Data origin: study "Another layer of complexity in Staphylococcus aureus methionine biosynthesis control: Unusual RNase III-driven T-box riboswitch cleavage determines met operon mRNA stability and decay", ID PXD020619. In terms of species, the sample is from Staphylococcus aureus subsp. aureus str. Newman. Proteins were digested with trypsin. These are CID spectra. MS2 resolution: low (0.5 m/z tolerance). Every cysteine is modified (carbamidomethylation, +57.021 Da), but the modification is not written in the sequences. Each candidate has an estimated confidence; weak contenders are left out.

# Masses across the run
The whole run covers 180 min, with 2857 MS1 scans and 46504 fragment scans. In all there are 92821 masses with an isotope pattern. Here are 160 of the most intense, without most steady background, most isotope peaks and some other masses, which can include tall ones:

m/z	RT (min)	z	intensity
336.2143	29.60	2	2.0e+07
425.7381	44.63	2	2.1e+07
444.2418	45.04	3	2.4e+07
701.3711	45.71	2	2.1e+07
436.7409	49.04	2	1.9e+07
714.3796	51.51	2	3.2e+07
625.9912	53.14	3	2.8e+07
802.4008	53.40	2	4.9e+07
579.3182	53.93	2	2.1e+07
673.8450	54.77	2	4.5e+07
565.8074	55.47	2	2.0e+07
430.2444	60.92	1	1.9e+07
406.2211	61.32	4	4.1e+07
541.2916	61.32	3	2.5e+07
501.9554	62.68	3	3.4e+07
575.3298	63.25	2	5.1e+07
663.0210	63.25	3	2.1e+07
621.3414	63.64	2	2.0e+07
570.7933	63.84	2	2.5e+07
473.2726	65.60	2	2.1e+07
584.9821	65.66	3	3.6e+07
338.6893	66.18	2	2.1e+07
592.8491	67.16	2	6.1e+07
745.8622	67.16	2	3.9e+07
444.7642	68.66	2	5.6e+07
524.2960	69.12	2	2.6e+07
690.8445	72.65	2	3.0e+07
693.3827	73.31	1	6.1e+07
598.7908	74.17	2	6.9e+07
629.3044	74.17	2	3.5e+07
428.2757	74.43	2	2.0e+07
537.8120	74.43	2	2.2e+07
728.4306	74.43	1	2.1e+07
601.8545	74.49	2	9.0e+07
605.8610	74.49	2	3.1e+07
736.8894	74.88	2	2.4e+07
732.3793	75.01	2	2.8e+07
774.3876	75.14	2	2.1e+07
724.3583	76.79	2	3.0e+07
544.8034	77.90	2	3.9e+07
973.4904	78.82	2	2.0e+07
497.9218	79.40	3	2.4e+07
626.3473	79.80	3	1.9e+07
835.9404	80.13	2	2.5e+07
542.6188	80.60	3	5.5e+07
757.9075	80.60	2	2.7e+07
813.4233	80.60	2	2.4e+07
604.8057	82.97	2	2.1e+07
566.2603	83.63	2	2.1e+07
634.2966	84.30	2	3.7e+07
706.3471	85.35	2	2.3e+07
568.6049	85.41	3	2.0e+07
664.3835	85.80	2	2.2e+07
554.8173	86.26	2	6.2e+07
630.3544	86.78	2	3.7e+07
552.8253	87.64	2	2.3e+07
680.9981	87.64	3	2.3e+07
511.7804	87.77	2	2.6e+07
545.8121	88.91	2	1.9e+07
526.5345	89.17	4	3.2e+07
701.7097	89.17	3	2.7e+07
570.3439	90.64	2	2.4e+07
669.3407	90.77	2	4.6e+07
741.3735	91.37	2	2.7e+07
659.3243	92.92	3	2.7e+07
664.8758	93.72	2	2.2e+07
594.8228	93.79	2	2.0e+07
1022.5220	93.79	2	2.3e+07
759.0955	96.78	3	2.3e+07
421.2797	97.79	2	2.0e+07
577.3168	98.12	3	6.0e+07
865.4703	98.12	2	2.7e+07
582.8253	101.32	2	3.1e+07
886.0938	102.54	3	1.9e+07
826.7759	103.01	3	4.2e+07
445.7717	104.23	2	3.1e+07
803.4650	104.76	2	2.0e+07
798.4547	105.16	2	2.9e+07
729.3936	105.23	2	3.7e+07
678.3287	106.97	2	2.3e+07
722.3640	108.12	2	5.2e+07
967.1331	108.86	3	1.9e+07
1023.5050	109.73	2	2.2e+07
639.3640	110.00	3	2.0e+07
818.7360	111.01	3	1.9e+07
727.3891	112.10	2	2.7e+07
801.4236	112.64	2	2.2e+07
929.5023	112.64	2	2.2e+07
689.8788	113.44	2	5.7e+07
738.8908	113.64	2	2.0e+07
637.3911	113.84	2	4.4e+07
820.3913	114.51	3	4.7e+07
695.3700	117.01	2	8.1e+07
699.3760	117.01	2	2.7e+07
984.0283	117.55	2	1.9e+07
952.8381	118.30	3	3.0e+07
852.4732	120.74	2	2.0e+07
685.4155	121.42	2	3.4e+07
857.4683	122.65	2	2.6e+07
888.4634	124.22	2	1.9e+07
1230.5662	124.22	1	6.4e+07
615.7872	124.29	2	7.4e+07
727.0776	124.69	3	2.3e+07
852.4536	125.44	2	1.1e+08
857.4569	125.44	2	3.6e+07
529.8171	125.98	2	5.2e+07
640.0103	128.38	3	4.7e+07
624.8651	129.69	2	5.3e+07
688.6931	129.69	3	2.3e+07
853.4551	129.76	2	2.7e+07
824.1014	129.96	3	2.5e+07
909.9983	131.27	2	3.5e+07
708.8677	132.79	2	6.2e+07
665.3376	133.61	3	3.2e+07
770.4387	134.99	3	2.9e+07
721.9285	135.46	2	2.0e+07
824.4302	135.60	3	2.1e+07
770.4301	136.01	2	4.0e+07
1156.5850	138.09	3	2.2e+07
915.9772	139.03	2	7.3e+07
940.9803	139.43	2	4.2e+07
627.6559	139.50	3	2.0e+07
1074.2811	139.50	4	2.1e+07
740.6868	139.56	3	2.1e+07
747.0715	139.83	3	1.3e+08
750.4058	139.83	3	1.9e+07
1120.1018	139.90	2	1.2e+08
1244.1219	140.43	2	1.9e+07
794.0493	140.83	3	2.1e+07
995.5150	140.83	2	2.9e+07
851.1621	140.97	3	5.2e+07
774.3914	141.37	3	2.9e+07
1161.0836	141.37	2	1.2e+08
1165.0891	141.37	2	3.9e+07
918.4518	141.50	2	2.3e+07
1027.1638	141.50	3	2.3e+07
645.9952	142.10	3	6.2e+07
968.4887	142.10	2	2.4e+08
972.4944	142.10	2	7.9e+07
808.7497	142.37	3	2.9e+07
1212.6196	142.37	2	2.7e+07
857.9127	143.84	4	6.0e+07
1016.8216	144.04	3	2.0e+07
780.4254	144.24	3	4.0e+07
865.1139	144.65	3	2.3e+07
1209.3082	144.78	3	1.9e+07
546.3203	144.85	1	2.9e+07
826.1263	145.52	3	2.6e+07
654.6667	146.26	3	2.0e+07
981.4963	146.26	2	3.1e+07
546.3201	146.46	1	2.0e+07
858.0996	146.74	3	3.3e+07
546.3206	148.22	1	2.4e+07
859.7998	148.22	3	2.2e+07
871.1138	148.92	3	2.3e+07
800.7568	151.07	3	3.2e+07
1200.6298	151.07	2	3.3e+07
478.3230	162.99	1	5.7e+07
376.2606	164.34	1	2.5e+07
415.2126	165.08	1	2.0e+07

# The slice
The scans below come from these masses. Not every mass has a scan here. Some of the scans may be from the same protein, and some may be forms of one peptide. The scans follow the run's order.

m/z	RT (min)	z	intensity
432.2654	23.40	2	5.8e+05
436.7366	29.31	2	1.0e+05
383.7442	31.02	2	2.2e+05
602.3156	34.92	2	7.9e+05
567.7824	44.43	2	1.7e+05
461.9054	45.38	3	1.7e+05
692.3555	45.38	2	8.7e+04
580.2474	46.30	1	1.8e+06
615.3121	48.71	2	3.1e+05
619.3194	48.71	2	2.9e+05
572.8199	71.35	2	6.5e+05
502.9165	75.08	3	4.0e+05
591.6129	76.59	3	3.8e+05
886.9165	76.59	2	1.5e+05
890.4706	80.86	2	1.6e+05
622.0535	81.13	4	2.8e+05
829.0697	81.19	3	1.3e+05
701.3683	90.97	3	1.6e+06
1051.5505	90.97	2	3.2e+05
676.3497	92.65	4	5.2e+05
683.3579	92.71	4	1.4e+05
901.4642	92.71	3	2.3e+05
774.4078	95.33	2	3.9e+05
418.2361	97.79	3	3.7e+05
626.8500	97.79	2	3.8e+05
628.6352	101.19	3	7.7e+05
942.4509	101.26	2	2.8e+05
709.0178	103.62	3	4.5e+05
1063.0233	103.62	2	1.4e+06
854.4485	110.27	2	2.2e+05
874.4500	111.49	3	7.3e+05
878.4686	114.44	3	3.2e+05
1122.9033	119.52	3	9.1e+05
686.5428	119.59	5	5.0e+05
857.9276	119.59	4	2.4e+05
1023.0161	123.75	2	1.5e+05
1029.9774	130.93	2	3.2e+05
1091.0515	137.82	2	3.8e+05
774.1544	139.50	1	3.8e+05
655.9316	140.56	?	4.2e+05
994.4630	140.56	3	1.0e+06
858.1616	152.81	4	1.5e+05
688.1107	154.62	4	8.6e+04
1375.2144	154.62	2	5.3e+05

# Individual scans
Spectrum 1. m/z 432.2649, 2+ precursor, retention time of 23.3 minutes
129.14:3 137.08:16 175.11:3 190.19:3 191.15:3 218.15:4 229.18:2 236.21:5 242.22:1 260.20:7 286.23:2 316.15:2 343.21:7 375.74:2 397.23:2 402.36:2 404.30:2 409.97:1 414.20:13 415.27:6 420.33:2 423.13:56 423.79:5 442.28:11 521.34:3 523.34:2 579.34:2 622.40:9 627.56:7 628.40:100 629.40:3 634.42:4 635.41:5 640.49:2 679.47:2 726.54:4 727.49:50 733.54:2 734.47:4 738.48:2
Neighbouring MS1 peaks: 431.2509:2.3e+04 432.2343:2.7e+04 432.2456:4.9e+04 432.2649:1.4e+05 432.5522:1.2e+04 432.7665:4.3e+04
Fragment matches: 218.15 -> b_2-H2O | 236.21 -> b_2 | 343.21 -> y_3 | 404.30 -> b_3-H2O | 423.13 -> precursor-H2O++ | 442.28 -> y_4 | 521.34 -> b_4 | 628.40 -> y_5 | 629.40 -> y_5 13C | 679.47 -> b_6 | 727.49 -> y_6
Matches:
* K[+8.0142]VWVSAR[+10.0083]	very high, 99%
From: Large ribosomal subunit protein bL28 (rpmB, A6QGC4)

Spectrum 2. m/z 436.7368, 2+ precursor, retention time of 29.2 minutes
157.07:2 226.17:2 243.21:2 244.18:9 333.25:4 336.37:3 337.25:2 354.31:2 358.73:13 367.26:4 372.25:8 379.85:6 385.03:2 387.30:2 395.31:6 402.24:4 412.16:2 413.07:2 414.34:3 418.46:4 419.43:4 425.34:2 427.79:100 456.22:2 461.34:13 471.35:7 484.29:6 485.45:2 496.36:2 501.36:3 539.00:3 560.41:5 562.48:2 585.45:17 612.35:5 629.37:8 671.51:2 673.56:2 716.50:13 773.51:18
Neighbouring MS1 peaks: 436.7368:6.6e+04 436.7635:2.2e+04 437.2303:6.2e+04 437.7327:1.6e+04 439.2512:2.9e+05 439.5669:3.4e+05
Fragment matches: 226.17 -> y_2-H2O | 244.18 -> y_2 | 354.31 -> y_3-H2O | 358.73 -> y_6++ | 372.25 -> y_3 | 387.30 -> y_7++ | 402.24 -> b_4 | 427.79 -> precursor-H2O++ | 471.35 -> y_4 | 484.29 -> b_5-NH3 | 485.45 -> b_5-NH3 13C | 501.36 -> b_5 | 585.45 -> y_5 | 612.35 -> b_6-NH3 | 629.37 -> b_6 | 716.50 -> y_6 | 773.51 -> y_7
Matches:
* VGMNVQPK	very high, 99%
From: Aminopeptidase PepS (pepS, A0A0H3K9D2)

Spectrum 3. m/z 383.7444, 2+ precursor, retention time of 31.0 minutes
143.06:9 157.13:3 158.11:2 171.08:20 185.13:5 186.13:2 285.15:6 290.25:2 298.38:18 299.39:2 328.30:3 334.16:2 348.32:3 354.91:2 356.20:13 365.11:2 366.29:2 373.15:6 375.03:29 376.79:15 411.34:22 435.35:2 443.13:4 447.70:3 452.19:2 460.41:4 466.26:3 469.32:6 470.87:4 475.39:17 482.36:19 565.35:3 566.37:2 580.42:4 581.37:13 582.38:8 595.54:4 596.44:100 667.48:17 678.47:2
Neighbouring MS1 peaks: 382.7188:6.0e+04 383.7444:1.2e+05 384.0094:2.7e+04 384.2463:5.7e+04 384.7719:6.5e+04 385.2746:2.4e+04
Fragment matches: 143.06 -> a_2 | 171.08 -> b_2 | 185.13 -> y_1 | 285.15 -> b_3 | 298.38 -> y_2 | 328.30 -> a_4 | 356.20 -> b_4 | 375.03 -> precursor-H2O++ | 411.34 -> y_3 | 452.19 -> b_5-NH3 | 469.32 -> b_5 | 482.36 -> y_4 | 565.35 -> b_6-NH3 | 582.38 -> b_6 | 596.44 -> y_5 | 667.48 -> y_6
Matches:
* VANAIIR[+10.0083]	very high, 99%
From: Ribitol-5-phosphate cytidylyltransferase 1 (tarI1, Q99WW8)

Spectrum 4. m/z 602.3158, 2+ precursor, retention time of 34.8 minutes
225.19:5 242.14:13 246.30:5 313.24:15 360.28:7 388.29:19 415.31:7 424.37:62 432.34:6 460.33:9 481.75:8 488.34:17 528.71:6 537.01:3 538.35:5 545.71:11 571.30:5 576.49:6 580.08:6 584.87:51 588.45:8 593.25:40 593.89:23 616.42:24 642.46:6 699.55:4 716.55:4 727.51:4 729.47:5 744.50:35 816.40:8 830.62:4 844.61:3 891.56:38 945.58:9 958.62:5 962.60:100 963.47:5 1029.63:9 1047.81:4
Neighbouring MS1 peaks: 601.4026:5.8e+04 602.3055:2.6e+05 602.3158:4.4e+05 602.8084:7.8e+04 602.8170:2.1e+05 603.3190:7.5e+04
Fragment matches: 225.19 -> b_2-NH3 | 242.14 -> b_2 | 246.30 -> y_2 | 313.24 -> b_3 | 360.28 -> y_3 | 432.34 -> a_4 | 460.33 -> b_4 | 481.75 -> y_8++ | 488.34 -> y_4 | 545.71 -> y_9++ | 571.30 -> b_5-NH3 | 588.45 -> b_5 | 593.25 -> precursor-H2O++ | 616.42 -> y_5 | 699.55 -> b_6-NH3 | 716.55 -> b_6 | 727.51 -> y_6-NH3 | 744.50 -> y_6 | 844.61 -> b_7 | 891.56 -> y_7 | 945.58 -> y_8-NH3 | 958.62 -> b_8 | 962.60 -> y_8 | 963.47 -> y_8 13C | 1029.63 -> b_9
Matches:
* LQAFQQQNAR	very high, 99%
From: Aminopeptidase PepS (pepS, A0A0H3K9D2)

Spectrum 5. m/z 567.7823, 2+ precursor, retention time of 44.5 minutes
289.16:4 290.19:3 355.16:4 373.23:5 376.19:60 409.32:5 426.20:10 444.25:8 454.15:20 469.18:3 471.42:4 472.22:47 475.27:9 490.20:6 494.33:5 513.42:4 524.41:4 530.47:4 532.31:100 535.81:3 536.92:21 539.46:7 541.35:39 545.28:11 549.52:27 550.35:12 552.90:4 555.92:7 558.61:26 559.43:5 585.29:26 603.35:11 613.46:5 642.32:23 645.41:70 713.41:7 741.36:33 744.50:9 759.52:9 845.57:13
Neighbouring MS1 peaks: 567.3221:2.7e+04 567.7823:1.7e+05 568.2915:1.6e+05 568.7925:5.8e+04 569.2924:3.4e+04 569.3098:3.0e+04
Fragment matches: 289.16 -> y_2 | 373.23 -> b_3-H2O | 376.19 -> y_3 | 472.22 -> b_4-H2O | 475.27 -> y_4 | 490.20 -> b_4 | 532.31 -> y_5 | 558.61 -> precursor-H2O++ | 585.29 -> b_5-H2O | 603.35 -> b_5 | 642.32 -> b_6-H2O | 645.41 -> y_6 | 741.36 -> b_7-H2O | 744.50 -> y_7 | 759.52 -> b_7 | 845.57 -> y_8
Matches:
* ECTVIGVSNR	very high, 99%
From: Transcriptional regulator MraZ (mraZ, A6QG78)

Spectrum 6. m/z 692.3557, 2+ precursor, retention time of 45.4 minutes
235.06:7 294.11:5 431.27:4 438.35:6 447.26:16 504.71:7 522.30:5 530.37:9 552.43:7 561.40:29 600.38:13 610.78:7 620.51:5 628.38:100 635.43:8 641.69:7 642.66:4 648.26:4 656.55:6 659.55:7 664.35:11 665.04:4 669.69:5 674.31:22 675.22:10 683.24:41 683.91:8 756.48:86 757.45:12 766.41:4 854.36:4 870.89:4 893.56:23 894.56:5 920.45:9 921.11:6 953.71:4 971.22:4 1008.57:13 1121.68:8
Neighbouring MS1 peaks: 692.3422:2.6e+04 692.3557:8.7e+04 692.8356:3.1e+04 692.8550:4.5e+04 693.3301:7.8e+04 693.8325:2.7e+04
Fragment matches: 431.27 -> y_3 | 438.35 -> y_7-H2O++ | 447.26 -> y_7++ | 530.37 -> y_4 | 552.43 -> y_9-H2O++ | 561.40 -> y_9++ | 600.38 -> a_5 | 628.38 -> b_5 | 659.55 -> y_5 | 683.24 -> precursor-H2O++ | 756.48 -> y_6 | 757.45 -> y_6 13C | 854.36 -> b_7 | 893.56 -> y_7 | 894.56 -> y_7 13C | 1008.57 -> y_8 | 1121.68 -> y_9
Matches:
* YVIDHPEVQQR	very high, 99%
From: Glycosyl transferase, group 1 family protein (NWMN_0527, A0A0H3KB58)

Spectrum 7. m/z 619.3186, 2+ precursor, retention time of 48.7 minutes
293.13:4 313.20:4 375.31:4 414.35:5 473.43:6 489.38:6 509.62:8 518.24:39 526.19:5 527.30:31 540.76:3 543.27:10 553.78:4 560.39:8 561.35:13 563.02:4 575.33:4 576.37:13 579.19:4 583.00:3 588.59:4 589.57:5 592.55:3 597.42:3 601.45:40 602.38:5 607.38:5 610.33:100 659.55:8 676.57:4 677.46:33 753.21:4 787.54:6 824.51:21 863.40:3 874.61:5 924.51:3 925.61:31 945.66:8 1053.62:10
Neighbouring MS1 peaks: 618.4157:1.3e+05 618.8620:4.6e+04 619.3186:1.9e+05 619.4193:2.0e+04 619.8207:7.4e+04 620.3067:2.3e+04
Fragment matches: 313.20 -> b_3 | 375.31 -> y_3 | 414.35 -> b_4 | 489.38 -> y_4 | 527.30 -> y_9++ | 543.27 -> b_5-H2O | 561.35 -> b_5 | 563.02 -> y_10++ | 576.37 -> y_5 | 610.33 -> precursor-H2O++ | 659.55 -> y_6-H2O | 677.46 -> y_6 | 824.51 -> y_7 | 863.40 -> b_8 | 925.61 -> y_8 | 1053.62 -> y_9
Matches:
* LAQTFTSNYGK[+8.0142]	very high, 99%
From: Amino acid ABC transporter, amino acid-binding protein (NWMN_2313, A0A0H3KAB2)

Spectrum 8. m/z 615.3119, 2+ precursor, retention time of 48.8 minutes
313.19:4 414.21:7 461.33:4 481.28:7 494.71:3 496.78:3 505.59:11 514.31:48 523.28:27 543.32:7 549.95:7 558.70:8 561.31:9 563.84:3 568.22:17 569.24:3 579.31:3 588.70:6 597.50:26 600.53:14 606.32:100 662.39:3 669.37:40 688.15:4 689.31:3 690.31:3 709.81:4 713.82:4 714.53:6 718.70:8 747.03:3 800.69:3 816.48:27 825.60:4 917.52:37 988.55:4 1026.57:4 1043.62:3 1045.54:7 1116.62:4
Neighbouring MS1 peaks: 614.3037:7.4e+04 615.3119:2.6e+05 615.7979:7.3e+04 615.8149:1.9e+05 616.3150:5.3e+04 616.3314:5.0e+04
Against scan 7, this peptide measures about 8.01 Da lighter. Shared peaks include that scan's b_3, b_4 and b_5. Shifted by that mass: scan 7's y_4 to 481.28, y_5 to 568.22, y_6 to 669.37, y_7 to 816.48, y_8 to 917.52.
Fragment matches: 313.19 -> b_3 | 414.21 -> b_4 | 481.28 -> y_4 | 514.31 -> y_9-H2O++ | 523.28 -> y_9++ | 543.32 -> b_5-H2O | 561.31 -> b_5 | 568.22 -> y_5 | 569.24 -> y_5 13C | 606.32 -> precursor-H2O++ | 662.39 -> b_6 | 669.37 -> y_6 | 816.48 -> y_7 | 917.52 -> y_8 | 1026.57 -> b_9 | 1045.54 -> y_9 | 1116.62 -> y_10
Matches:
* LAQTFTSNYGK	very high, 99%
From: Amino acid ABC transporter, amino acid-binding protein (NWMN_2313, A0A0H3KAB2)

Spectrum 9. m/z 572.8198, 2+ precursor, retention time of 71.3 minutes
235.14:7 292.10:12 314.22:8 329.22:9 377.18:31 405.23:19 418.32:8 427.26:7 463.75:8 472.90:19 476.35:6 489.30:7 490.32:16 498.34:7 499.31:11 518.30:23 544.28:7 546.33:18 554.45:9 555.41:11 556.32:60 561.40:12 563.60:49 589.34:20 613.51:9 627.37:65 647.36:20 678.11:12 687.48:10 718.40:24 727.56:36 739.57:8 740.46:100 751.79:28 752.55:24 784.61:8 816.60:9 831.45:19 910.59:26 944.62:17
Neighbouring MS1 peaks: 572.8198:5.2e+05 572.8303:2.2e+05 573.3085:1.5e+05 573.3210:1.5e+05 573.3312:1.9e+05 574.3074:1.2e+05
Fragment matches: 235.14 -> b_2 | 292.10 -> b_3 | 314.22 -> y_7++ | 329.22 -> y_3 | 377.18 -> a_4 | 405.23 -> b_4 | 418.32 -> y_9-H2O++ | 427.26 -> y_9++ | 490.32 -> a_5 | 499.31 -> y_5 | 518.30 -> b_5 | 556.32 -> y_6 | 561.40 -> a_6 | 563.60 -> precursor-H2O++ | 589.34 -> b_6 | 627.37 -> y_7 | 740.46 -> y_8 | 816.60 -> b_9 | 910.59 -> y_10
Matches:
* YAGILAGGIGSR[+10.0083]	very high, 99%
From: Ribitol-5-phosphate cytidylyltransferase 1 (tarI1, Q99WW8) (or a close relative)

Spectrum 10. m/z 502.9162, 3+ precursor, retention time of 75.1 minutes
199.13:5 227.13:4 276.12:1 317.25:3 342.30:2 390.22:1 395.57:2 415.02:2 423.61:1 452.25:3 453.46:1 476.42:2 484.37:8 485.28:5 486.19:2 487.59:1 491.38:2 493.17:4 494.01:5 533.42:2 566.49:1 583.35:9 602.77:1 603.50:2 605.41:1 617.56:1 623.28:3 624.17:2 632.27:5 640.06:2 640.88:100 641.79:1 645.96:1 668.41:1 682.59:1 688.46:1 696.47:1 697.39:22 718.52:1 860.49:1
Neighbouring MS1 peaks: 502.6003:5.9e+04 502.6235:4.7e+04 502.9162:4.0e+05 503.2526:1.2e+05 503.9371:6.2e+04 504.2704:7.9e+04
Fragment matches: 199.13 -> a_2 | 227.13 -> b_2 | 452.25 -> y_7++ | 583.35 -> y_9++ | 640.88 -> y_10++ | 697.39 -> y_11++
Matches:
* ILDYVNHFDSQR	very high, 99%
From: Glycosyl transferase, group 1 family protein (NWMN_0527, A0A0H3KB58)

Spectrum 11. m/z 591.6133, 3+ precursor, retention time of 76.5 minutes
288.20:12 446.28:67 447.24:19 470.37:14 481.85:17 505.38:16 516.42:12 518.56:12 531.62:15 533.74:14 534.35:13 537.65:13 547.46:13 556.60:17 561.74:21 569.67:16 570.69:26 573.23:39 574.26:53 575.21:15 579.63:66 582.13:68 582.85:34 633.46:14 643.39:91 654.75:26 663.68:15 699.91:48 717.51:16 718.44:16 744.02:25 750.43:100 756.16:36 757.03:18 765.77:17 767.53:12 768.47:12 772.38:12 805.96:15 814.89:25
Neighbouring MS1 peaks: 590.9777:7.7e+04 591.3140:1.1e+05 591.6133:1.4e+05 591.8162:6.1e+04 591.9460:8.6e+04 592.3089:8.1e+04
Fragment matches: 505.38 -> y_8++ | 561.74 -> y_9++ | 643.39 -> y_10++ | 699.91 -> y_11++ | 750.43 -> y_12++ | 814.89 -> y_13++
Matches:
* SGETIYIHGFSYENR	high, 90%
From: Uncharacterized protein (NWMN_1736, A0A0H3K974)

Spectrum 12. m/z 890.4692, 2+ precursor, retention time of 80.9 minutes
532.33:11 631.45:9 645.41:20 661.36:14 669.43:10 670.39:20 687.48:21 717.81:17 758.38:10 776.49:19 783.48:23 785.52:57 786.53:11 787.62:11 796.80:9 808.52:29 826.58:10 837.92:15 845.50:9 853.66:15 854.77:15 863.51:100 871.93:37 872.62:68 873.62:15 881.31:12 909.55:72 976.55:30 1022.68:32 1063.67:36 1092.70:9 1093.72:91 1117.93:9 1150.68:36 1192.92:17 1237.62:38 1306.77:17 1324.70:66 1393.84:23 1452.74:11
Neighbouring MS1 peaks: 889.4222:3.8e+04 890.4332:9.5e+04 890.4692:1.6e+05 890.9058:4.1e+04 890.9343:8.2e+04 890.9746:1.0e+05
Fragment matches: 645.41 -> y_6 | 669.43 -> b_7-H2O | 670.39 -> b_7-NH3 | 687.48 -> b_7 | 758.38 -> b_8 | 796.80 -> y_15++ | 808.52 -> y_7 | 853.66 -> b_9-H2O | 909.55 -> y_8 | 1022.68 -> y_9 | 1093.72 -> y_10 | 1306.77 -> y_12 | 1393.84 -> y_13
Matches:
* STVVSNVAITYAQAGYK[+8.0142]	very high, 99%
From: non-specific protein-tyrosine kinase (capB, A0A0H3K5M2)

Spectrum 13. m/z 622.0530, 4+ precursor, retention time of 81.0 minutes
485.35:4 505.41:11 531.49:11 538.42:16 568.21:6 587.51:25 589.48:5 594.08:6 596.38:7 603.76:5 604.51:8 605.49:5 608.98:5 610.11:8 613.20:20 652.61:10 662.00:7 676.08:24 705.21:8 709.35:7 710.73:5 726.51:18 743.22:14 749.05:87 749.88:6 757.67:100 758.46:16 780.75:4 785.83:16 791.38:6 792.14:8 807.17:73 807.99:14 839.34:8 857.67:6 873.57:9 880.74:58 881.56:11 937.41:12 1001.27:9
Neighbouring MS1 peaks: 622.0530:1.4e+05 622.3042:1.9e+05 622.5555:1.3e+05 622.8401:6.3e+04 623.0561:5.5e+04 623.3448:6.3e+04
Fragment matches: 485.35 -> b_4 | 505.41 -> y_13+++ | 531.49 -> y_5 | 587.51 -> y_15+++ | 596.38 -> b_5-NH3 | 608.98 -> b_10-H2O++ | 613.20 -> b_5 | 652.61 -> b_16+++ | 676.08 -> y_12++ | 726.51 -> b_6 | 749.05 -> y_19+++ | 757.67 -> y_13++ | 807.17 -> y_14++ | 873.57 -> b_7 | 880.74 -> y_15++ | 937.41 -> y_16++ or y_9-NH3 | 1001.27 -> y_17++
Matches:
* LQNEQIFVYVCHGNHDPLSSK	very high, 99%
From: Uncharacterized protein (NWMN_1736, A0A0H3K974)

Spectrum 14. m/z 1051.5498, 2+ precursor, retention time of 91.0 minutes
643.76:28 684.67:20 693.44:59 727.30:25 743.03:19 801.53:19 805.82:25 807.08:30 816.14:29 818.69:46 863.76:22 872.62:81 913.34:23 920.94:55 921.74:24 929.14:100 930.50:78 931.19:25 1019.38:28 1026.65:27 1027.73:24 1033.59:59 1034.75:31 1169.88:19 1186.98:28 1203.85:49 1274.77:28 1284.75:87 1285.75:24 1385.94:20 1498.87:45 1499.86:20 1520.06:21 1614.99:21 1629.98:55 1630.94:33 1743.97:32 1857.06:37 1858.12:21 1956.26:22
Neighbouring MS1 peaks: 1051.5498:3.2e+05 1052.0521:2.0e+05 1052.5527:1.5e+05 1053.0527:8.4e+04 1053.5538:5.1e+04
Fragment matches: 693.44 -> b_13++ | 801.53 -> y_7-NH3 | 818.69 -> y_7 | 872.62 -> b_16++ | 929.14 -> b_17++ | 930.50 -> y_17++ | 1169.88 -> b_11 | 1203.85 -> y_10 | 1284.75 -> b_12 | 1285.75 -> b_12 13C | 1385.94 -> b_13 | 1498.87 -> b_14 | 1499.86 -> b_14 13C | 1520.06 -> y_14 | 1629.98 -> b_15 | 1630.94 -> b_15 13C | 1743.97 -> b_16 | 1857.06 -> b_17 | 1858.12 -> b_17 13C | 1956.26 -> b_18
Matches:
* IEVIQGGSDRNDTIMNIVK	very high, 99%
From: Ribitol-5-phosphate cytidylyltransferase 1 (tarI1, Q99WW8)

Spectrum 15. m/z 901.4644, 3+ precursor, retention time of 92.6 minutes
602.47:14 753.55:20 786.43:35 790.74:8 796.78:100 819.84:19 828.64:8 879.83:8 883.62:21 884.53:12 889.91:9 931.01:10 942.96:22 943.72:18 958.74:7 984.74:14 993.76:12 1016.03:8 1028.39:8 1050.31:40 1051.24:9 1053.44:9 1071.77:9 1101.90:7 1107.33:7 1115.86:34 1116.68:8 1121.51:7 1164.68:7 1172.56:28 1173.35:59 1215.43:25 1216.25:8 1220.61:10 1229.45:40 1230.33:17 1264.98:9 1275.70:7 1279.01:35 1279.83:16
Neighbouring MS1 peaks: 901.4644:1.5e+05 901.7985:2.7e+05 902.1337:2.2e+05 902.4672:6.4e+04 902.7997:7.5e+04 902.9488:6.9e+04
Against scan 14, the neutral mass is about 600.29 Da heavier. Moved by the same mass, divided by the ion's charge: scan 14's b_13++ to 993.76 (b_18++ here), b_16++ to 1172.56 (b_21++ here), b_17++ to 1229.45 (b_22++ here).
Fragment matches: 602.47 -> y_10++ | 753.55 -> y_20+++ | 796.78 -> y_21+++ | 828.64 -> b_15++ | 942.96 -> b_17++ | 984.74 -> b_18-H2O++ | 993.76 -> b_18++ | 1050.31 -> b_19++ | 1115.86 -> b_20++ | 1172.56 -> b_21++ | 1229.45 -> b_22++ | 1279.01 -> b_23++
Matches:
* ISDERIEVIQGGSDRNDTIMNIVK	high, 90%
From: Ribitol-5-phosphate cytidylyltransferase 1 (tarI1, Q99WW8)

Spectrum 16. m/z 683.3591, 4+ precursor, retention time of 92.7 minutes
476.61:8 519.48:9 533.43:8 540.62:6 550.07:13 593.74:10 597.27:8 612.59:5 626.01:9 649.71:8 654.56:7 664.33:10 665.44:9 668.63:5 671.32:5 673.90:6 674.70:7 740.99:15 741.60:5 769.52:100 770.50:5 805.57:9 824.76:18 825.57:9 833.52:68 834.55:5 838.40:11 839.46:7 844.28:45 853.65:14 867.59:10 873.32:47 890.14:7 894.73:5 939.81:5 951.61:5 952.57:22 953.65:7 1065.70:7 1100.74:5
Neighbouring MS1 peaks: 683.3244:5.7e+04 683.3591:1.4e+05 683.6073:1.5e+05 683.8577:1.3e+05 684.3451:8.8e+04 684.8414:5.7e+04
Fragment matches: 533.43 -> b_9++ | 593.74 -> y_16+++ | 626.01 -> b_11++ | 654.56 -> b_12++ | 740.99 -> y_13++ | 769.52 -> y_14++ | 824.76 -> y_15-H2O++ or y_15-NH3++ | 833.52 -> y_15++ | 838.40 -> b_15++ | 844.28 -> y_22+++ | 853.65 -> b_7 or b_23-H2O+++ | 873.32 -> y_23+++ | 890.14 -> y_16++ | 939.81 -> y_17++ | 952.57 -> b_8 | 953.65 -> b_8 13C | 1065.70 -> b_9
Matches:
* ISDER[+10.0083]IEVIQGGSDR[+10.0083]NDTIMNIVK[+8.0142]	very high, 99%
From: Ribitol-5-phosphate cytidylyltransferase 1 (tarI1, Q99WW8)

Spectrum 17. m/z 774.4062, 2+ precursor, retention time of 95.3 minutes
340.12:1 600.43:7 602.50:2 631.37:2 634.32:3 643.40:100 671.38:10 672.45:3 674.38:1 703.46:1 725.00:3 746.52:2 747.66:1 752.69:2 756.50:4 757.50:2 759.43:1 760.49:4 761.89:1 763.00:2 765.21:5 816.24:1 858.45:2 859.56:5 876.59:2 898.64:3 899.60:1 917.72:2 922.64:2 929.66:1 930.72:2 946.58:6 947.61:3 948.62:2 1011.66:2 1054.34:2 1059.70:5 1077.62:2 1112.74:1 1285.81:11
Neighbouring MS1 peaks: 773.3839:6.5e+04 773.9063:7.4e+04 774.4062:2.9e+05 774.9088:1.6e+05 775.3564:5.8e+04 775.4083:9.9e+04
Fragment matches: 631.37 -> y_5 | 643.40 -> y_11++ | 671.38 -> b_6-H2O | 725.00 -> y_12++ | 859.56 -> y_7 | 946.58 -> y_8 | 947.61 -> y_8 13C | 1059.70 -> y_9 | 1285.81 -> y_11
Matches:
* VYPELSVEEAYIK[+8.0142]	very high, 99%
From: Aminopeptidase PepS (pepS, A0A0H3K9D2)

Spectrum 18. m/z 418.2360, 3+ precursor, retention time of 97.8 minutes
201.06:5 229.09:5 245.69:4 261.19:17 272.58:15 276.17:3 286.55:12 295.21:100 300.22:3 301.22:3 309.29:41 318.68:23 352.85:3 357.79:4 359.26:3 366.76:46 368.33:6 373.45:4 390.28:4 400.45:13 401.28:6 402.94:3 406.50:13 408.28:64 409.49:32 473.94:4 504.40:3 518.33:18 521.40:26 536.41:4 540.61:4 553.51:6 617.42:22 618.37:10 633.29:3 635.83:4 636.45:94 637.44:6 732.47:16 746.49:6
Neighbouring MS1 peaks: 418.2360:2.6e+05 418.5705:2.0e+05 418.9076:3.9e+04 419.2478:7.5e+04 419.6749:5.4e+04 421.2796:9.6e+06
Fragment matches: 261.19 -> y_2 | 276.17 -> b_2 | 309.29 -> b_5++ | 318.68 -> y_5++ | 366.76 -> b_6++ | 368.33 -> y_6++ | 390.28 -> y_3-H2O | 408.28 -> y_3 | 504.40 -> y_4-NH3 | 518.33 -> b_4 | 521.40 -> y_4 | 553.51 -> y_9++ | 617.42 -> b_5 | 618.37 -> b_5 13C | 636.45 -> y_5 | 637.44 -> y_5 13C | 732.47 -> b_6
Matches:
* FKELVDLFNK	very high, 99%
From: non-specific protein-tyrosine kinase (capB, A0A0H3K5M2)

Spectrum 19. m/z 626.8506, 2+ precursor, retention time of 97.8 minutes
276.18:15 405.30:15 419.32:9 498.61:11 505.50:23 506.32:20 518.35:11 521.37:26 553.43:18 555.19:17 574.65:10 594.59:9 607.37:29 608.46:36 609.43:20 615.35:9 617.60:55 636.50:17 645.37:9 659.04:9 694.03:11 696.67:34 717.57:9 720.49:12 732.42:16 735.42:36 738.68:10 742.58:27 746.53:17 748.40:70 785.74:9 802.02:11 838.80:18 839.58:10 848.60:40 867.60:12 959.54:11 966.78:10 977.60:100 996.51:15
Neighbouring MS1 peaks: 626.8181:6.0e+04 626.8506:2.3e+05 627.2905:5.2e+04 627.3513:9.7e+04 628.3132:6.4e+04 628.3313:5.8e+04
Same neutral mass as scan 18, at another charge and at about the same time. Recurring here: that scan's b_2, b_4, b_6, y_4, y_5 and y_9++.
Fragment matches: 276.18 -> b_2 | 405.30 -> b_3 | 518.35 -> b_4 | 521.37 -> y_4 | 553.43 -> y_9++ | 636.50 -> y_5 | 732.42 -> b_6 | 735.42 -> y_6 | 848.60 -> y_7 | 959.54 -> y_8-H2O | 977.60 -> y_8
Matches:
* FKELVDLFNK	very high, 99%
From: non-specific protein-tyrosine kinase (capB, A0A0H3K5M2)

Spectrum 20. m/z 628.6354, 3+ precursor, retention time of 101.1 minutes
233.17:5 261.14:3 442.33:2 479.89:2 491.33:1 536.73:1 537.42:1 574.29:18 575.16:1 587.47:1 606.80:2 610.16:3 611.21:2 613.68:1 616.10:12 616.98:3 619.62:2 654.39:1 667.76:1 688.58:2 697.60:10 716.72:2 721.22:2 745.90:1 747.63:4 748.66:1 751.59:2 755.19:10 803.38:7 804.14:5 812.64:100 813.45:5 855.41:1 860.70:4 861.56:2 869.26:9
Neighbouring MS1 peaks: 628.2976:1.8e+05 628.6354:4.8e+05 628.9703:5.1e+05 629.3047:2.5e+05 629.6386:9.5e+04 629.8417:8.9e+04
Fragment matches: 233.17 -> a_2 | 261.14 -> b_2 | 616.10 -> y_11++ | 697.60 -> y_12++ | 755.19 -> y_13++ | 803.38 -> y_14-H2O++ | 812.64 -> y_14++ | 869.26 -> y_15++
Matches:
* FLDDYGTFDHTALVNR	very high, 99%
From: Uncharacterized protein (NWMN_1736, A0A0H3K974)

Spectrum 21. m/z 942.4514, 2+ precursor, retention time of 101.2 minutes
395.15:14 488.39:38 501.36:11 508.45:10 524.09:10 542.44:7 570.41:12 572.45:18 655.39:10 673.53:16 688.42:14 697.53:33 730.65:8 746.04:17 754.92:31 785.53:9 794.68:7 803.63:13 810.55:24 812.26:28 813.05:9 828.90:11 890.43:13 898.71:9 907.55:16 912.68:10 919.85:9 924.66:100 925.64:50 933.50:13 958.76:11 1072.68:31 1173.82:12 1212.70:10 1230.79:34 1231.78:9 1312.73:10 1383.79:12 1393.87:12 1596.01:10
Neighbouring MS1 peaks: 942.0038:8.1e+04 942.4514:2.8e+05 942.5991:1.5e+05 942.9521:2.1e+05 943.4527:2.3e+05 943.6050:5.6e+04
Fragment matches: 501.36 -> y_4 | 572.45 -> y_5 | 673.53 -> y_6 | 688.42 -> y_12-H2O++ | 697.53 -> y_12++ | 746.04 -> y_13-H2O++ | 754.92 -> y_13++ | 794.68 -> b_7-H2O | 803.63 -> y_14-H2O++ | 810.55 -> y_7 | 907.55 -> y_8-H2O | 925.64 -> y_8 | 933.50 -> precursor-H2O++ | 1072.68 -> y_9 | 1173.82 -> y_10 | 1212.70 -> y_11-H2O | 1230.79 -> y_11 | 1231.78 -> y_11 13C | 1312.73 -> b_11 | 1383.79 -> b_12 | 1393.87 -> y_12 | 1596.01 -> b_14
Matches:
* FLDDYGTFDHTALVNR	very high, 99%
From: Uncharacterized protein (NWMN_1736, A0A0H3K974)

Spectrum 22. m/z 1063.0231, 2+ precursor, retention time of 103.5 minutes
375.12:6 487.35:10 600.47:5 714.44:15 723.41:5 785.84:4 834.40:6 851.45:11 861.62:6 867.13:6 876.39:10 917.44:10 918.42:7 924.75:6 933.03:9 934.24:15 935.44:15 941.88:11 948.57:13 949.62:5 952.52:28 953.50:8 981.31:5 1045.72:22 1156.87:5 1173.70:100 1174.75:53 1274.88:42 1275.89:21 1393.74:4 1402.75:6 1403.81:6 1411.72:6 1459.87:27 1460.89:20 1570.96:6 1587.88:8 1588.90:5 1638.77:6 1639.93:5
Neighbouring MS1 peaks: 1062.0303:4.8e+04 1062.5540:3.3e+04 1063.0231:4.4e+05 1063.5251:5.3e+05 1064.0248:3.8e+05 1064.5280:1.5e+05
Fragment matches: 375.12 -> b_3 | 487.35 -> y_4 | 600.47 -> y_5 | 714.44 -> y_6 | 723.41 -> b_6 | 834.40 -> b_7-NH3 | 851.45 -> b_7 | 861.62 -> y_7 | 867.13 -> y_15-H2O++ | 876.39 -> y_15++ | 941.88 -> y_16++ | 948.57 -> y_8 | 949.62 -> y_8 13C | 952.52 -> b_8 | 953.50 -> b_8 13C | 1173.70 -> y_10 | 1174.75 -> y_10 13C | 1274.88 -> y_11 | 1275.89 -> y_11 13C | 1393.74 -> b_12-H2O | 1402.75 -> y_12 | 1403.81 -> y_12 13C | 1411.72 -> b_12 | 1459.87 -> y_13 | 1460.89 -> y_13 13C | 1570.96 -> y_14-NH3 | 1587.88 -> y_14 | 1588.90 -> y_14 13C | 1638.77 -> b_14 | 1639.93 -> b_14 13C
Matches:
* NEMYQGQTPQSFNINLLK	very high, 99%
From: Ribitol-5-phosphate cytidylyltransferase 1 (tarI1, Q99WW8)

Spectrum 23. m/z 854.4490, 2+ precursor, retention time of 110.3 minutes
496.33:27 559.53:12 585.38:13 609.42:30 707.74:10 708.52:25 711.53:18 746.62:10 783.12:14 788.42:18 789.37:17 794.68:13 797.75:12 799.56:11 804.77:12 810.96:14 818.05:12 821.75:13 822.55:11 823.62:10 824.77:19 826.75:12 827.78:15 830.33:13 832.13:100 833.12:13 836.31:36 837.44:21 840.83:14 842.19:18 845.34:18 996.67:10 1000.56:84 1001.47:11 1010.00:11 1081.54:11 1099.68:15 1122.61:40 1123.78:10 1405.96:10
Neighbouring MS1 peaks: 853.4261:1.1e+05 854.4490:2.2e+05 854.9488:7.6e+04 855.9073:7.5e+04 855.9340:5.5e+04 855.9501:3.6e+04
Fragment matches: 496.33 -> b_5 | 609.42 -> b_6 | 708.52 -> b_7 | 788.42 -> y_7 | 845.34 -> precursor-H2O++ | 1000.56 -> y_9 | 1001.47 -> y_9 13C | 1081.54 -> y_10-H2O | 1099.68 -> y_10 | 1122.61 -> b_11 | 1123.78 -> b_11 13C
Matches:
* [+26.0157]-LGEVALVPDDSPISNR	very low, 35%
From: Aminopeptidase PepS (pepS, A0A0H3K9D2), if the peptide is right

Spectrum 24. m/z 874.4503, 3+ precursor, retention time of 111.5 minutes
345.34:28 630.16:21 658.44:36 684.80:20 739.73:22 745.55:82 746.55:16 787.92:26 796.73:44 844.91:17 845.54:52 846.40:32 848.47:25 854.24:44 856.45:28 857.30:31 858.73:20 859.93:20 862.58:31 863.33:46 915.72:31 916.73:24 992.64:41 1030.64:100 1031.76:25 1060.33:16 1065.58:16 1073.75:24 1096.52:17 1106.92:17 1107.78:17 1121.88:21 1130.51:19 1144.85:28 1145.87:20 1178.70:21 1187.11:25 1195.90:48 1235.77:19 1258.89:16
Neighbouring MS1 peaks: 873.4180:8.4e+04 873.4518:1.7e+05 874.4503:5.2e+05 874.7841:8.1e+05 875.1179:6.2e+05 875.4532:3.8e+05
Fragment matches: 345.34 -> y_3 | 630.16 -> y_12++ | 658.44 -> y_6 | 739.73 -> b_12++ | 745.55 -> y_7 | 746.55 -> y_7 13C | 796.73 -> b_13++ | 844.91 -> b_14-H2O++ | 845.54 -> b_7 | 846.40 -> b_7 13C | 854.24 -> b_14++ | 858.73 -> y_8 | 915.72 -> y_9 | 992.64 -> b_8 | 1030.64 -> y_10 | 1031.76 -> y_10 13C | 1073.75 -> b_19-H2O++ | 1144.85 -> y_11 | 1145.87 -> y_11 13C | 1195.90 -> b_21++ | 1235.77 -> b_10 | 1258.89 -> y_12
Matches:
* KPTQNYIFNEQNNN[+0.9840]GLSSLIIGR	high, 90%
From: non-specific protein-tyrosine kinase (capB, A0A0H3K5M2)

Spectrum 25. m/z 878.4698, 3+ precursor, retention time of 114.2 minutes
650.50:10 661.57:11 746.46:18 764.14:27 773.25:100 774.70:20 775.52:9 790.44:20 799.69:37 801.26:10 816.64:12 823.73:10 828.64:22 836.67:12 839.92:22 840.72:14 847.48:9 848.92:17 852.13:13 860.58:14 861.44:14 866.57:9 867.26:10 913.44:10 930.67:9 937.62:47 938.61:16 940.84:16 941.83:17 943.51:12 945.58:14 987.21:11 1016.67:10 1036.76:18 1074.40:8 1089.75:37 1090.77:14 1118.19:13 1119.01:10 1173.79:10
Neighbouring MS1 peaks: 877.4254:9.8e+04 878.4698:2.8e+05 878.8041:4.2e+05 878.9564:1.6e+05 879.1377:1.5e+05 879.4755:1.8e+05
Fragment matches: 650.50 -> y_5 | 661.57 -> b_5 | 773.25 -> y_14++ | 774.70 -> b_6 | 775.52 -> b_6 13C | 799.69 -> b_14++ | 823.73 -> y_15++ | 836.67 -> y_7 | 930.67 -> y_17++ | 937.62 -> y_8 | 938.61 -> y_8 13C | 987.21 -> y_18++ | 1036.76 -> y_9 | 1089.75 -> b_9 | 1090.77 -> b_9 13C
Matches:
* RYDIIIVDTPPVNTVTDAQLYAR	high, 90%
From: non-specific protein-tyrosine kinase (capB, A0A0H3K5M2)

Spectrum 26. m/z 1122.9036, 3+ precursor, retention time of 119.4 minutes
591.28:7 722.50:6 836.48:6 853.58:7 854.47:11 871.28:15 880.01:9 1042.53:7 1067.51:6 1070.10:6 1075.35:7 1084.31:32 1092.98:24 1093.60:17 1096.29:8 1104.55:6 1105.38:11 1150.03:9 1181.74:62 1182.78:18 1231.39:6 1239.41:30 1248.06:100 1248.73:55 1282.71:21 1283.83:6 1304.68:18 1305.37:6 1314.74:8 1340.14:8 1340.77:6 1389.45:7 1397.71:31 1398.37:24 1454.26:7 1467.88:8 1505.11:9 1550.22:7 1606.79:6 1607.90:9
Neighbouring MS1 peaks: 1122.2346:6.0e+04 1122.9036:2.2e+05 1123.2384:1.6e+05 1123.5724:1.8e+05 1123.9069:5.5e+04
Fragment matches: 722.50 -> y_6 | 854.47 -> b_8-H2O | 871.28 -> y_15-H2O++ | 880.01 -> y_15++ | 1084.31 -> y_9 or b_19-H2O++ | 1093.60 -> b_19++ | 1150.03 -> y_19++ | 1181.74 -> y_10 | 1182.78 -> y_10 13C | 1239.41 -> y_21-H2O++ | 1248.06 -> y_21++ | 1282.71 -> y_11 | 1283.83 -> y_11 13C | 1304.68 -> y_22++ | 1340.14 -> y_23++ | 1397.71 -> y_24++ | 1454.26 -> y_25++ | 1467.88 -> y_13 | 1505.11 -> y_26++ | 1550.22 -> b_27++ | 1606.79 -> b_28++
Matches:
* DDQTIDAIPVR[+10.0083]NEMYQGQTPQSFNINLLK[+8.0142]	high, 90%
From: Ribitol-5-phosphate cytidylyltransferase 1 (tarI1, Q99WW8) (or a close relative)

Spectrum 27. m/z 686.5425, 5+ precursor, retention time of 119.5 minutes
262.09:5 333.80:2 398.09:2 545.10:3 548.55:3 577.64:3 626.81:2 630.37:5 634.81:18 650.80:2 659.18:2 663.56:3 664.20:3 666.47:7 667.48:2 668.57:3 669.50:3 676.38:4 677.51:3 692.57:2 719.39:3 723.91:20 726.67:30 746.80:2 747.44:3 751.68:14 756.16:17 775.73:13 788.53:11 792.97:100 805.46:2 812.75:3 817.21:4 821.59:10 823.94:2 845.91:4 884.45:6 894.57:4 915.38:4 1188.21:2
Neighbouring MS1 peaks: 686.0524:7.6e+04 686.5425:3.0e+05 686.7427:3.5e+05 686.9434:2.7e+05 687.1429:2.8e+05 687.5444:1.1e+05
Fragment matches: 262.09 -> b_2 | 398.09 -> y_7++ | 548.55 -> y_10++ | 626.81 -> b_10++ | 666.47 -> y_6 | 667.48 -> y_6 13C | 726.67 -> y_19+++ | 775.73 -> y_20+++ | 845.91 -> y_22+++ | 894.57 -> b_7
Matches:
* FNFELKDPNFTSEENMFKDVSDKPLIPAR	high, 90%
From: Probable quinol oxidase subunit 2 (qoxA, Q99V36)

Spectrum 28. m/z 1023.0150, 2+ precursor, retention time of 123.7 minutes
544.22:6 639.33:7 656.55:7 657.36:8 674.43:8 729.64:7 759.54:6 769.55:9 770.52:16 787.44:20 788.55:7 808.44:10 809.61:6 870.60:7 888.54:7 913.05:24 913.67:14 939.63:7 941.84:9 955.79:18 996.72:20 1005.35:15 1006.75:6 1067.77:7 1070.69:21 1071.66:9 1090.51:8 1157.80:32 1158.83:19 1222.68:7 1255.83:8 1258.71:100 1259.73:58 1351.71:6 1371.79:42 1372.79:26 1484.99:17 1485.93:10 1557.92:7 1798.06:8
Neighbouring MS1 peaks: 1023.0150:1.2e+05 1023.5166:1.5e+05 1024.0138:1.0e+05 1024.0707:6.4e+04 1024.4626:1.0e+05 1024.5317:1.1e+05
Fragment matches: 544.22 -> b_5-NH3 | 656.55 -> b_6-H2O | 657.36 -> b_6-NH3 | 674.43 -> b_6 | 759.54 -> a_7 | 769.55 -> b_7-H2O | 770.52 -> b_7-NH3 | 787.44 -> b_7 | 788.55 -> b_7 13C | 808.44 -> y_7 | 809.61 -> y_7 13C | 870.60 -> b_8-H2O | 888.54 -> b_8 | 913.05 -> y_16++ | 941.84 -> y_17++ | 955.79 -> y_8 | 1070.69 -> y_9 | 1071.66 -> y_9 13C | 1090.51 -> b_10 | 1157.80 -> y_10 | 1158.83 -> y_10 13C | 1258.71 -> y_11 | 1259.73 -> y_11 13C | 1351.71 -> b_12 | 1371.79 -> y_12 | 1372.79 -> y_12 13C | 1484.99 -> y_13 | 1485.93 -> y_13 13C | 1798.06 -> b_16
Matches:
* YGPNELITSDFNGYLITK	very high, 99%
From: Glycosyl transferase, group 1 family protein (NWMN_0527, A0A0H3KB58)

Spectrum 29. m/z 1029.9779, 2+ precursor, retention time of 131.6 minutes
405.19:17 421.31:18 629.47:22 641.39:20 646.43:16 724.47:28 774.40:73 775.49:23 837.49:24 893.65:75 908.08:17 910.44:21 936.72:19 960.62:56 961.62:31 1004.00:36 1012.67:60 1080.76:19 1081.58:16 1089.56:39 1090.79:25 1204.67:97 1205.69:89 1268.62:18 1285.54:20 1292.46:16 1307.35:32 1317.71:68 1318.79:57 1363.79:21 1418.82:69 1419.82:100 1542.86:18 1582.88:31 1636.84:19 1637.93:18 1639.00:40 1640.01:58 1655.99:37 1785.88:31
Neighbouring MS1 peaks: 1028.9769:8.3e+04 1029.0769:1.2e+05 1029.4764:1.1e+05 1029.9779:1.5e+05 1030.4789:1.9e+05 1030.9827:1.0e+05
Fragment matches: 405.19 -> y_3 | 421.31 -> b_3 | 629.47 -> y_5-NH3 | 641.39 -> b_5 | 646.43 -> y_5 | 724.47 -> b_6-H2O | 774.40 -> y_6 | 775.49 -> y_6 13C | 837.49 -> b_7-H2O | 893.65 -> y_14++ | 960.62 -> y_7 | 961.62 -> y_7 13C | 1089.56 -> y_8 | 1204.67 -> y_9 | 1205.69 -> y_9 13C | 1268.62 -> b_10-NH3 | 1285.54 -> b_10 | 1317.71 -> y_10 | 1318.79 -> y_10 13C | 1418.82 -> y_11 | 1636.84 -> b_13-H2O | 1637.93 -> b_13-H2O 13C | 1639.00 -> y_13 | 1785.88 -> y_14
Matches:
* CLFGYTLDEWQQIEEK	very high, 99%
From: Transcriptional regulator MraZ (mraZ, A6QG78)

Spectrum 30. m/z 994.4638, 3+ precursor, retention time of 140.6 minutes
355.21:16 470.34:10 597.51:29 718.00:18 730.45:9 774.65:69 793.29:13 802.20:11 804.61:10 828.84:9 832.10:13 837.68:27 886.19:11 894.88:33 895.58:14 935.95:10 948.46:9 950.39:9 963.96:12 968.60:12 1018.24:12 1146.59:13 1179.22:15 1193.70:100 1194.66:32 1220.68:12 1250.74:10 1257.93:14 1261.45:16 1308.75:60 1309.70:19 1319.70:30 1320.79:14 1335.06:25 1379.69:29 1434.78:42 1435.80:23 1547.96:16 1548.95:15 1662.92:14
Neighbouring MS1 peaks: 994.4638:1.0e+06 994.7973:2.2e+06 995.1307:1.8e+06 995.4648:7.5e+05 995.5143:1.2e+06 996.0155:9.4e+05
Fragment matches: 597.51 -> y_9++ | 718.00 -> b_13++ | 774.65 -> y_13++ | 802.20 -> b_15++ | 804.61 -> y_6 | 832.10 -> y_14++ | 837.68 -> b_16++ | 886.19 -> b_17-H2O++ | 894.88 -> b_17++ | 1193.70 -> y_9 | 1194.66 -> y_9 13C | 1220.68 -> b_11 | 1261.45 -> y_22++ | 1308.75 -> y_10 | 1309.70 -> y_10 13C | 1319.70 -> b_12 | 1320.79 -> b_12 13C | 1335.06 -> y_23++ | 1379.69 -> y_11 | 1434.78 -> b_13 | 1435.80 -> b_13 13C | 1547.96 -> y_13 | 1548.95 -> y_13 13C | 1662.92 -> y_14
Matches:
* ALEFN[+0.9840]GTHMAFVDPAADPEYIFYAYK	moderate, 75%
From: Probable quinol oxidase subunit 2 (qoxA, Q99V36), if the peptide is right

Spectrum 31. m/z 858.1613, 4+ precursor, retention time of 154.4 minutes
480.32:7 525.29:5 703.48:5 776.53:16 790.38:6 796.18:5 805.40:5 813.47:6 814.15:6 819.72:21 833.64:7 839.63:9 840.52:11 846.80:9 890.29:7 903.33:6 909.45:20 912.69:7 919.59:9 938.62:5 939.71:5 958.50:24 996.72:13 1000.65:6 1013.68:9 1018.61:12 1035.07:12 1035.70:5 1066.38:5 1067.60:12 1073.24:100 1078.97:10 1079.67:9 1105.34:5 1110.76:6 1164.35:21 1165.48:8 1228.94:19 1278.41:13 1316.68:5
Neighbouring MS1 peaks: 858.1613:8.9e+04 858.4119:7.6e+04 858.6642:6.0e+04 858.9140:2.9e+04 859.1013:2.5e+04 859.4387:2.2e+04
Fragment matches: none
Matches: no reliable match

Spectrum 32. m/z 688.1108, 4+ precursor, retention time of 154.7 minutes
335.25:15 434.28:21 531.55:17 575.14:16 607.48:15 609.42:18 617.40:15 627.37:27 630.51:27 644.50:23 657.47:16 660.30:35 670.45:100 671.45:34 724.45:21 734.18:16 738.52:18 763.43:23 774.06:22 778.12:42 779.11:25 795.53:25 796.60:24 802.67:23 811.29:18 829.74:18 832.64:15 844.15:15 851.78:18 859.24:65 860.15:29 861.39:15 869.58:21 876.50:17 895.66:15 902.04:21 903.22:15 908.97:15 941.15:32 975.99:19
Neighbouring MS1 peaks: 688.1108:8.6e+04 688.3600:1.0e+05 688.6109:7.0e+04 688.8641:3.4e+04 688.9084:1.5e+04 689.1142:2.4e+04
Fragment matches: 335.25 -> y_3 | 434.28 -> y_4 | 609.42 -> b_6-H2O | 627.37 -> b_6 | 630.51 -> y_6-H2O or b_12++ | 738.52 -> b_14++ | 763.43 -> y_7 | 795.53 -> y_15++ | 859.24 -> y_17++ | 869.58 -> b_8 | 876.50 -> y_8 | 902.04 -> b_17++ | 941.15 -> y_18++
Matches:
* ENIQAALEYGAVDTVIDAIDTIVTSK	high, 90%
From: Ribitol-5-phosphate cytidylyltransferase 1 (tarI1, Q99WW8)

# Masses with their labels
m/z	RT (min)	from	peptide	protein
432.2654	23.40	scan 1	K[+8.0142]VWVSAR[+10.0083]	rpmB
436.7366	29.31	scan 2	VGMNVQPK	pepS
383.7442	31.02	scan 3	VANAIIR[+10.0083]	tarI1
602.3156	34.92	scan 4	LQAFQQQNAR	pepS
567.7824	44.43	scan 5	ECTVIGVSNR	mraZ
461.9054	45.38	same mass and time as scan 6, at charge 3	YVIDHPEVQQR	Glycosyl transferase, group 1 family protein (A0A0H3KB58)
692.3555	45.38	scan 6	YVIDHPEVQQR	Glycosyl transferase, group 1 family protein (A0A0H3KB58)
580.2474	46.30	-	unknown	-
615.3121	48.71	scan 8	LAQTFTSNYGK	Amino acid ABC transporter, amino acid-binding protein (A0A0H3KAB2)
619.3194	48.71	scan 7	LAQTFTSNYGK[+8.0142]	Amino acid ABC transporter, amino acid-binding protein (A0A0H3KAB2)
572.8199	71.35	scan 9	YAGILAGGIGSR[+10.0083]	tarI1 (or a close relative)
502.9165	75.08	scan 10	ILDYVNHFDSQR	Glycosyl transferase, group 1 family protein (A0A0H3KB58)
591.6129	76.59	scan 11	SGETIYIHGFSYENR	Uncharacterized protein (A0A0H3K974)
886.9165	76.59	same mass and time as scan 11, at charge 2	SGETIYIHGFSYENR	Uncharacterized protein (A0A0H3K974)
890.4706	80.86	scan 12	STVVSNVAITYAQAGYK[+8.0142]	capB
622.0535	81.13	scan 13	LQNEQIFVYVCHGNHDPLSSK	Uncharacterized protein (A0A0H3K974)
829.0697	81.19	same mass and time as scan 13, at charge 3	LQNEQIFVYVCHGNHDPLSSK	Uncharacterized protein (A0A0H3K974)
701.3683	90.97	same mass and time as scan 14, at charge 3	IEVIQGGSDRNDTIMNIVK	tarI1
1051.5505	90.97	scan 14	IEVIQGGSDRNDTIMNIVK	tarI1
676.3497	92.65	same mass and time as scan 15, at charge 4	ISDERIEVIQGGSDRNDTIMNIVK	tarI1
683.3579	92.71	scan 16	ISDER[+10.0083]IEVIQGGSDR[+10.0083]NDTIMNIVK[+8.0142]	tarI1
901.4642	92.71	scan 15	ISDERIEVIQGGSDRNDTIMNIVK	tarI1
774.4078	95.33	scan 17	VYPELSVEEAYIK[+8.0142]	pepS
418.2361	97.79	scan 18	FKELVDLFNK	capB
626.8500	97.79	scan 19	FKELVDLFNK	capB
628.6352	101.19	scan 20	FLDDYGTFDHTALVNR	Uncharacterized protein (A0A0H3K974)
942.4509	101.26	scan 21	FLDDYGTFDHTALVNR	Uncharacterized protein (A0A0H3K974)
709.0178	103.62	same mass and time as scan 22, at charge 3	NEMYQGQTPQSFNINLLK	tarI1
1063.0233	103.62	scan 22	NEMYQGQTPQSFNINLLK	tarI1
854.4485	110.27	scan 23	[+26.0157]-LGEVALVPDDSPISNR (only a guess)	pepS, if the peptide is right
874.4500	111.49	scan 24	KPTQNYIFNEQNNN[+0.9840]GLSSLIIGR	capB
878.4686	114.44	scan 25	RYDIIIVDTPPVNTVTDAQLYAR	capB
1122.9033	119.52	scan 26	DDQTIDAIPVR[+10.0083]NEMYQGQTPQSFNINLLK[+8.0142]	tarI1 (or a close relative)
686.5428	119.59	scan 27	FNFELKDPNFTSEENMFKDVSDKPLIPAR	qoxA
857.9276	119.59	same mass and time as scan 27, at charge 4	FNFELKDPNFTSEENMFKDVSDKPLIPAR	qoxA
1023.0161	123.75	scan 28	YGPNELITSDFNGYLITK	Glycosyl transferase, group 1 family protein (A0A0H3KB58)
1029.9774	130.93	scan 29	CLFGYTLDEWQQIEEK	mraZ
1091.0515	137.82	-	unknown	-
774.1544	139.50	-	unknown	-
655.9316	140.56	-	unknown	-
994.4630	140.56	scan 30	ALEFN[+0.9840]GTHMAFVDPAADPEYIFYAYK (uncertain)	qoxA, if the peptide is right
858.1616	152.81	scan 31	unknown	-
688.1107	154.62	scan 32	ENIQAALEYGAVDTVIDAIDTIVTSK	tarI1
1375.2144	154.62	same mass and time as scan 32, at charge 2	ENIQAALEYGAVDTVIDAIDTIVTSK	tarI1

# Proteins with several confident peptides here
- Scans 2, 4 and 17: 3 peptides of Aminopeptidase PepS (pepS, A0A0H3K9D2). These scans cover residues 21-28, 122-131 and 161-173 of its 418 residues. Scan 23 may belong here too.
- Scans 3, 9, 14, 15, 16, 22, 26 and 32: 7 peptides of Ribitol-5-phosphate cytidylyltransferase 1 (tarI1, Q99WW8). These scans cover residues 3-14, 70-93, 124-178 and 226-232 of its 238 residues. 2 of the peptides could also come from a close relative.
- Scans 5 and 29: 2 peptides of Transcriptional regulator MraZ (mraZ, A6QG78). These scans cover residues 39-54 and 102-111 of its 143 residues.
- Scans 6, 10 and 28: 3 peptides of Glycosyl transferase, group 1 family protein (NWMN_0527, A0A0H3KB58). These scans cover residues 121-132, 429-446 and 458-468 of its 496 residues.
- Scans 11, 13, 20 and 21: 3 peptides of Uncharacterized protein (NWMN_1736, A0A0H3K974). These scans cover residues 80-100, 125-139 and 367-382 of its 398 residues.
- Scans 12, 18, 19, 24 and 25: 4 peptides of non-specific protein-tyrosine kinase (capB, A0A0H3K5M2). These scans cover residues 59-75, 85-107 and 143-175 of its 231 residues.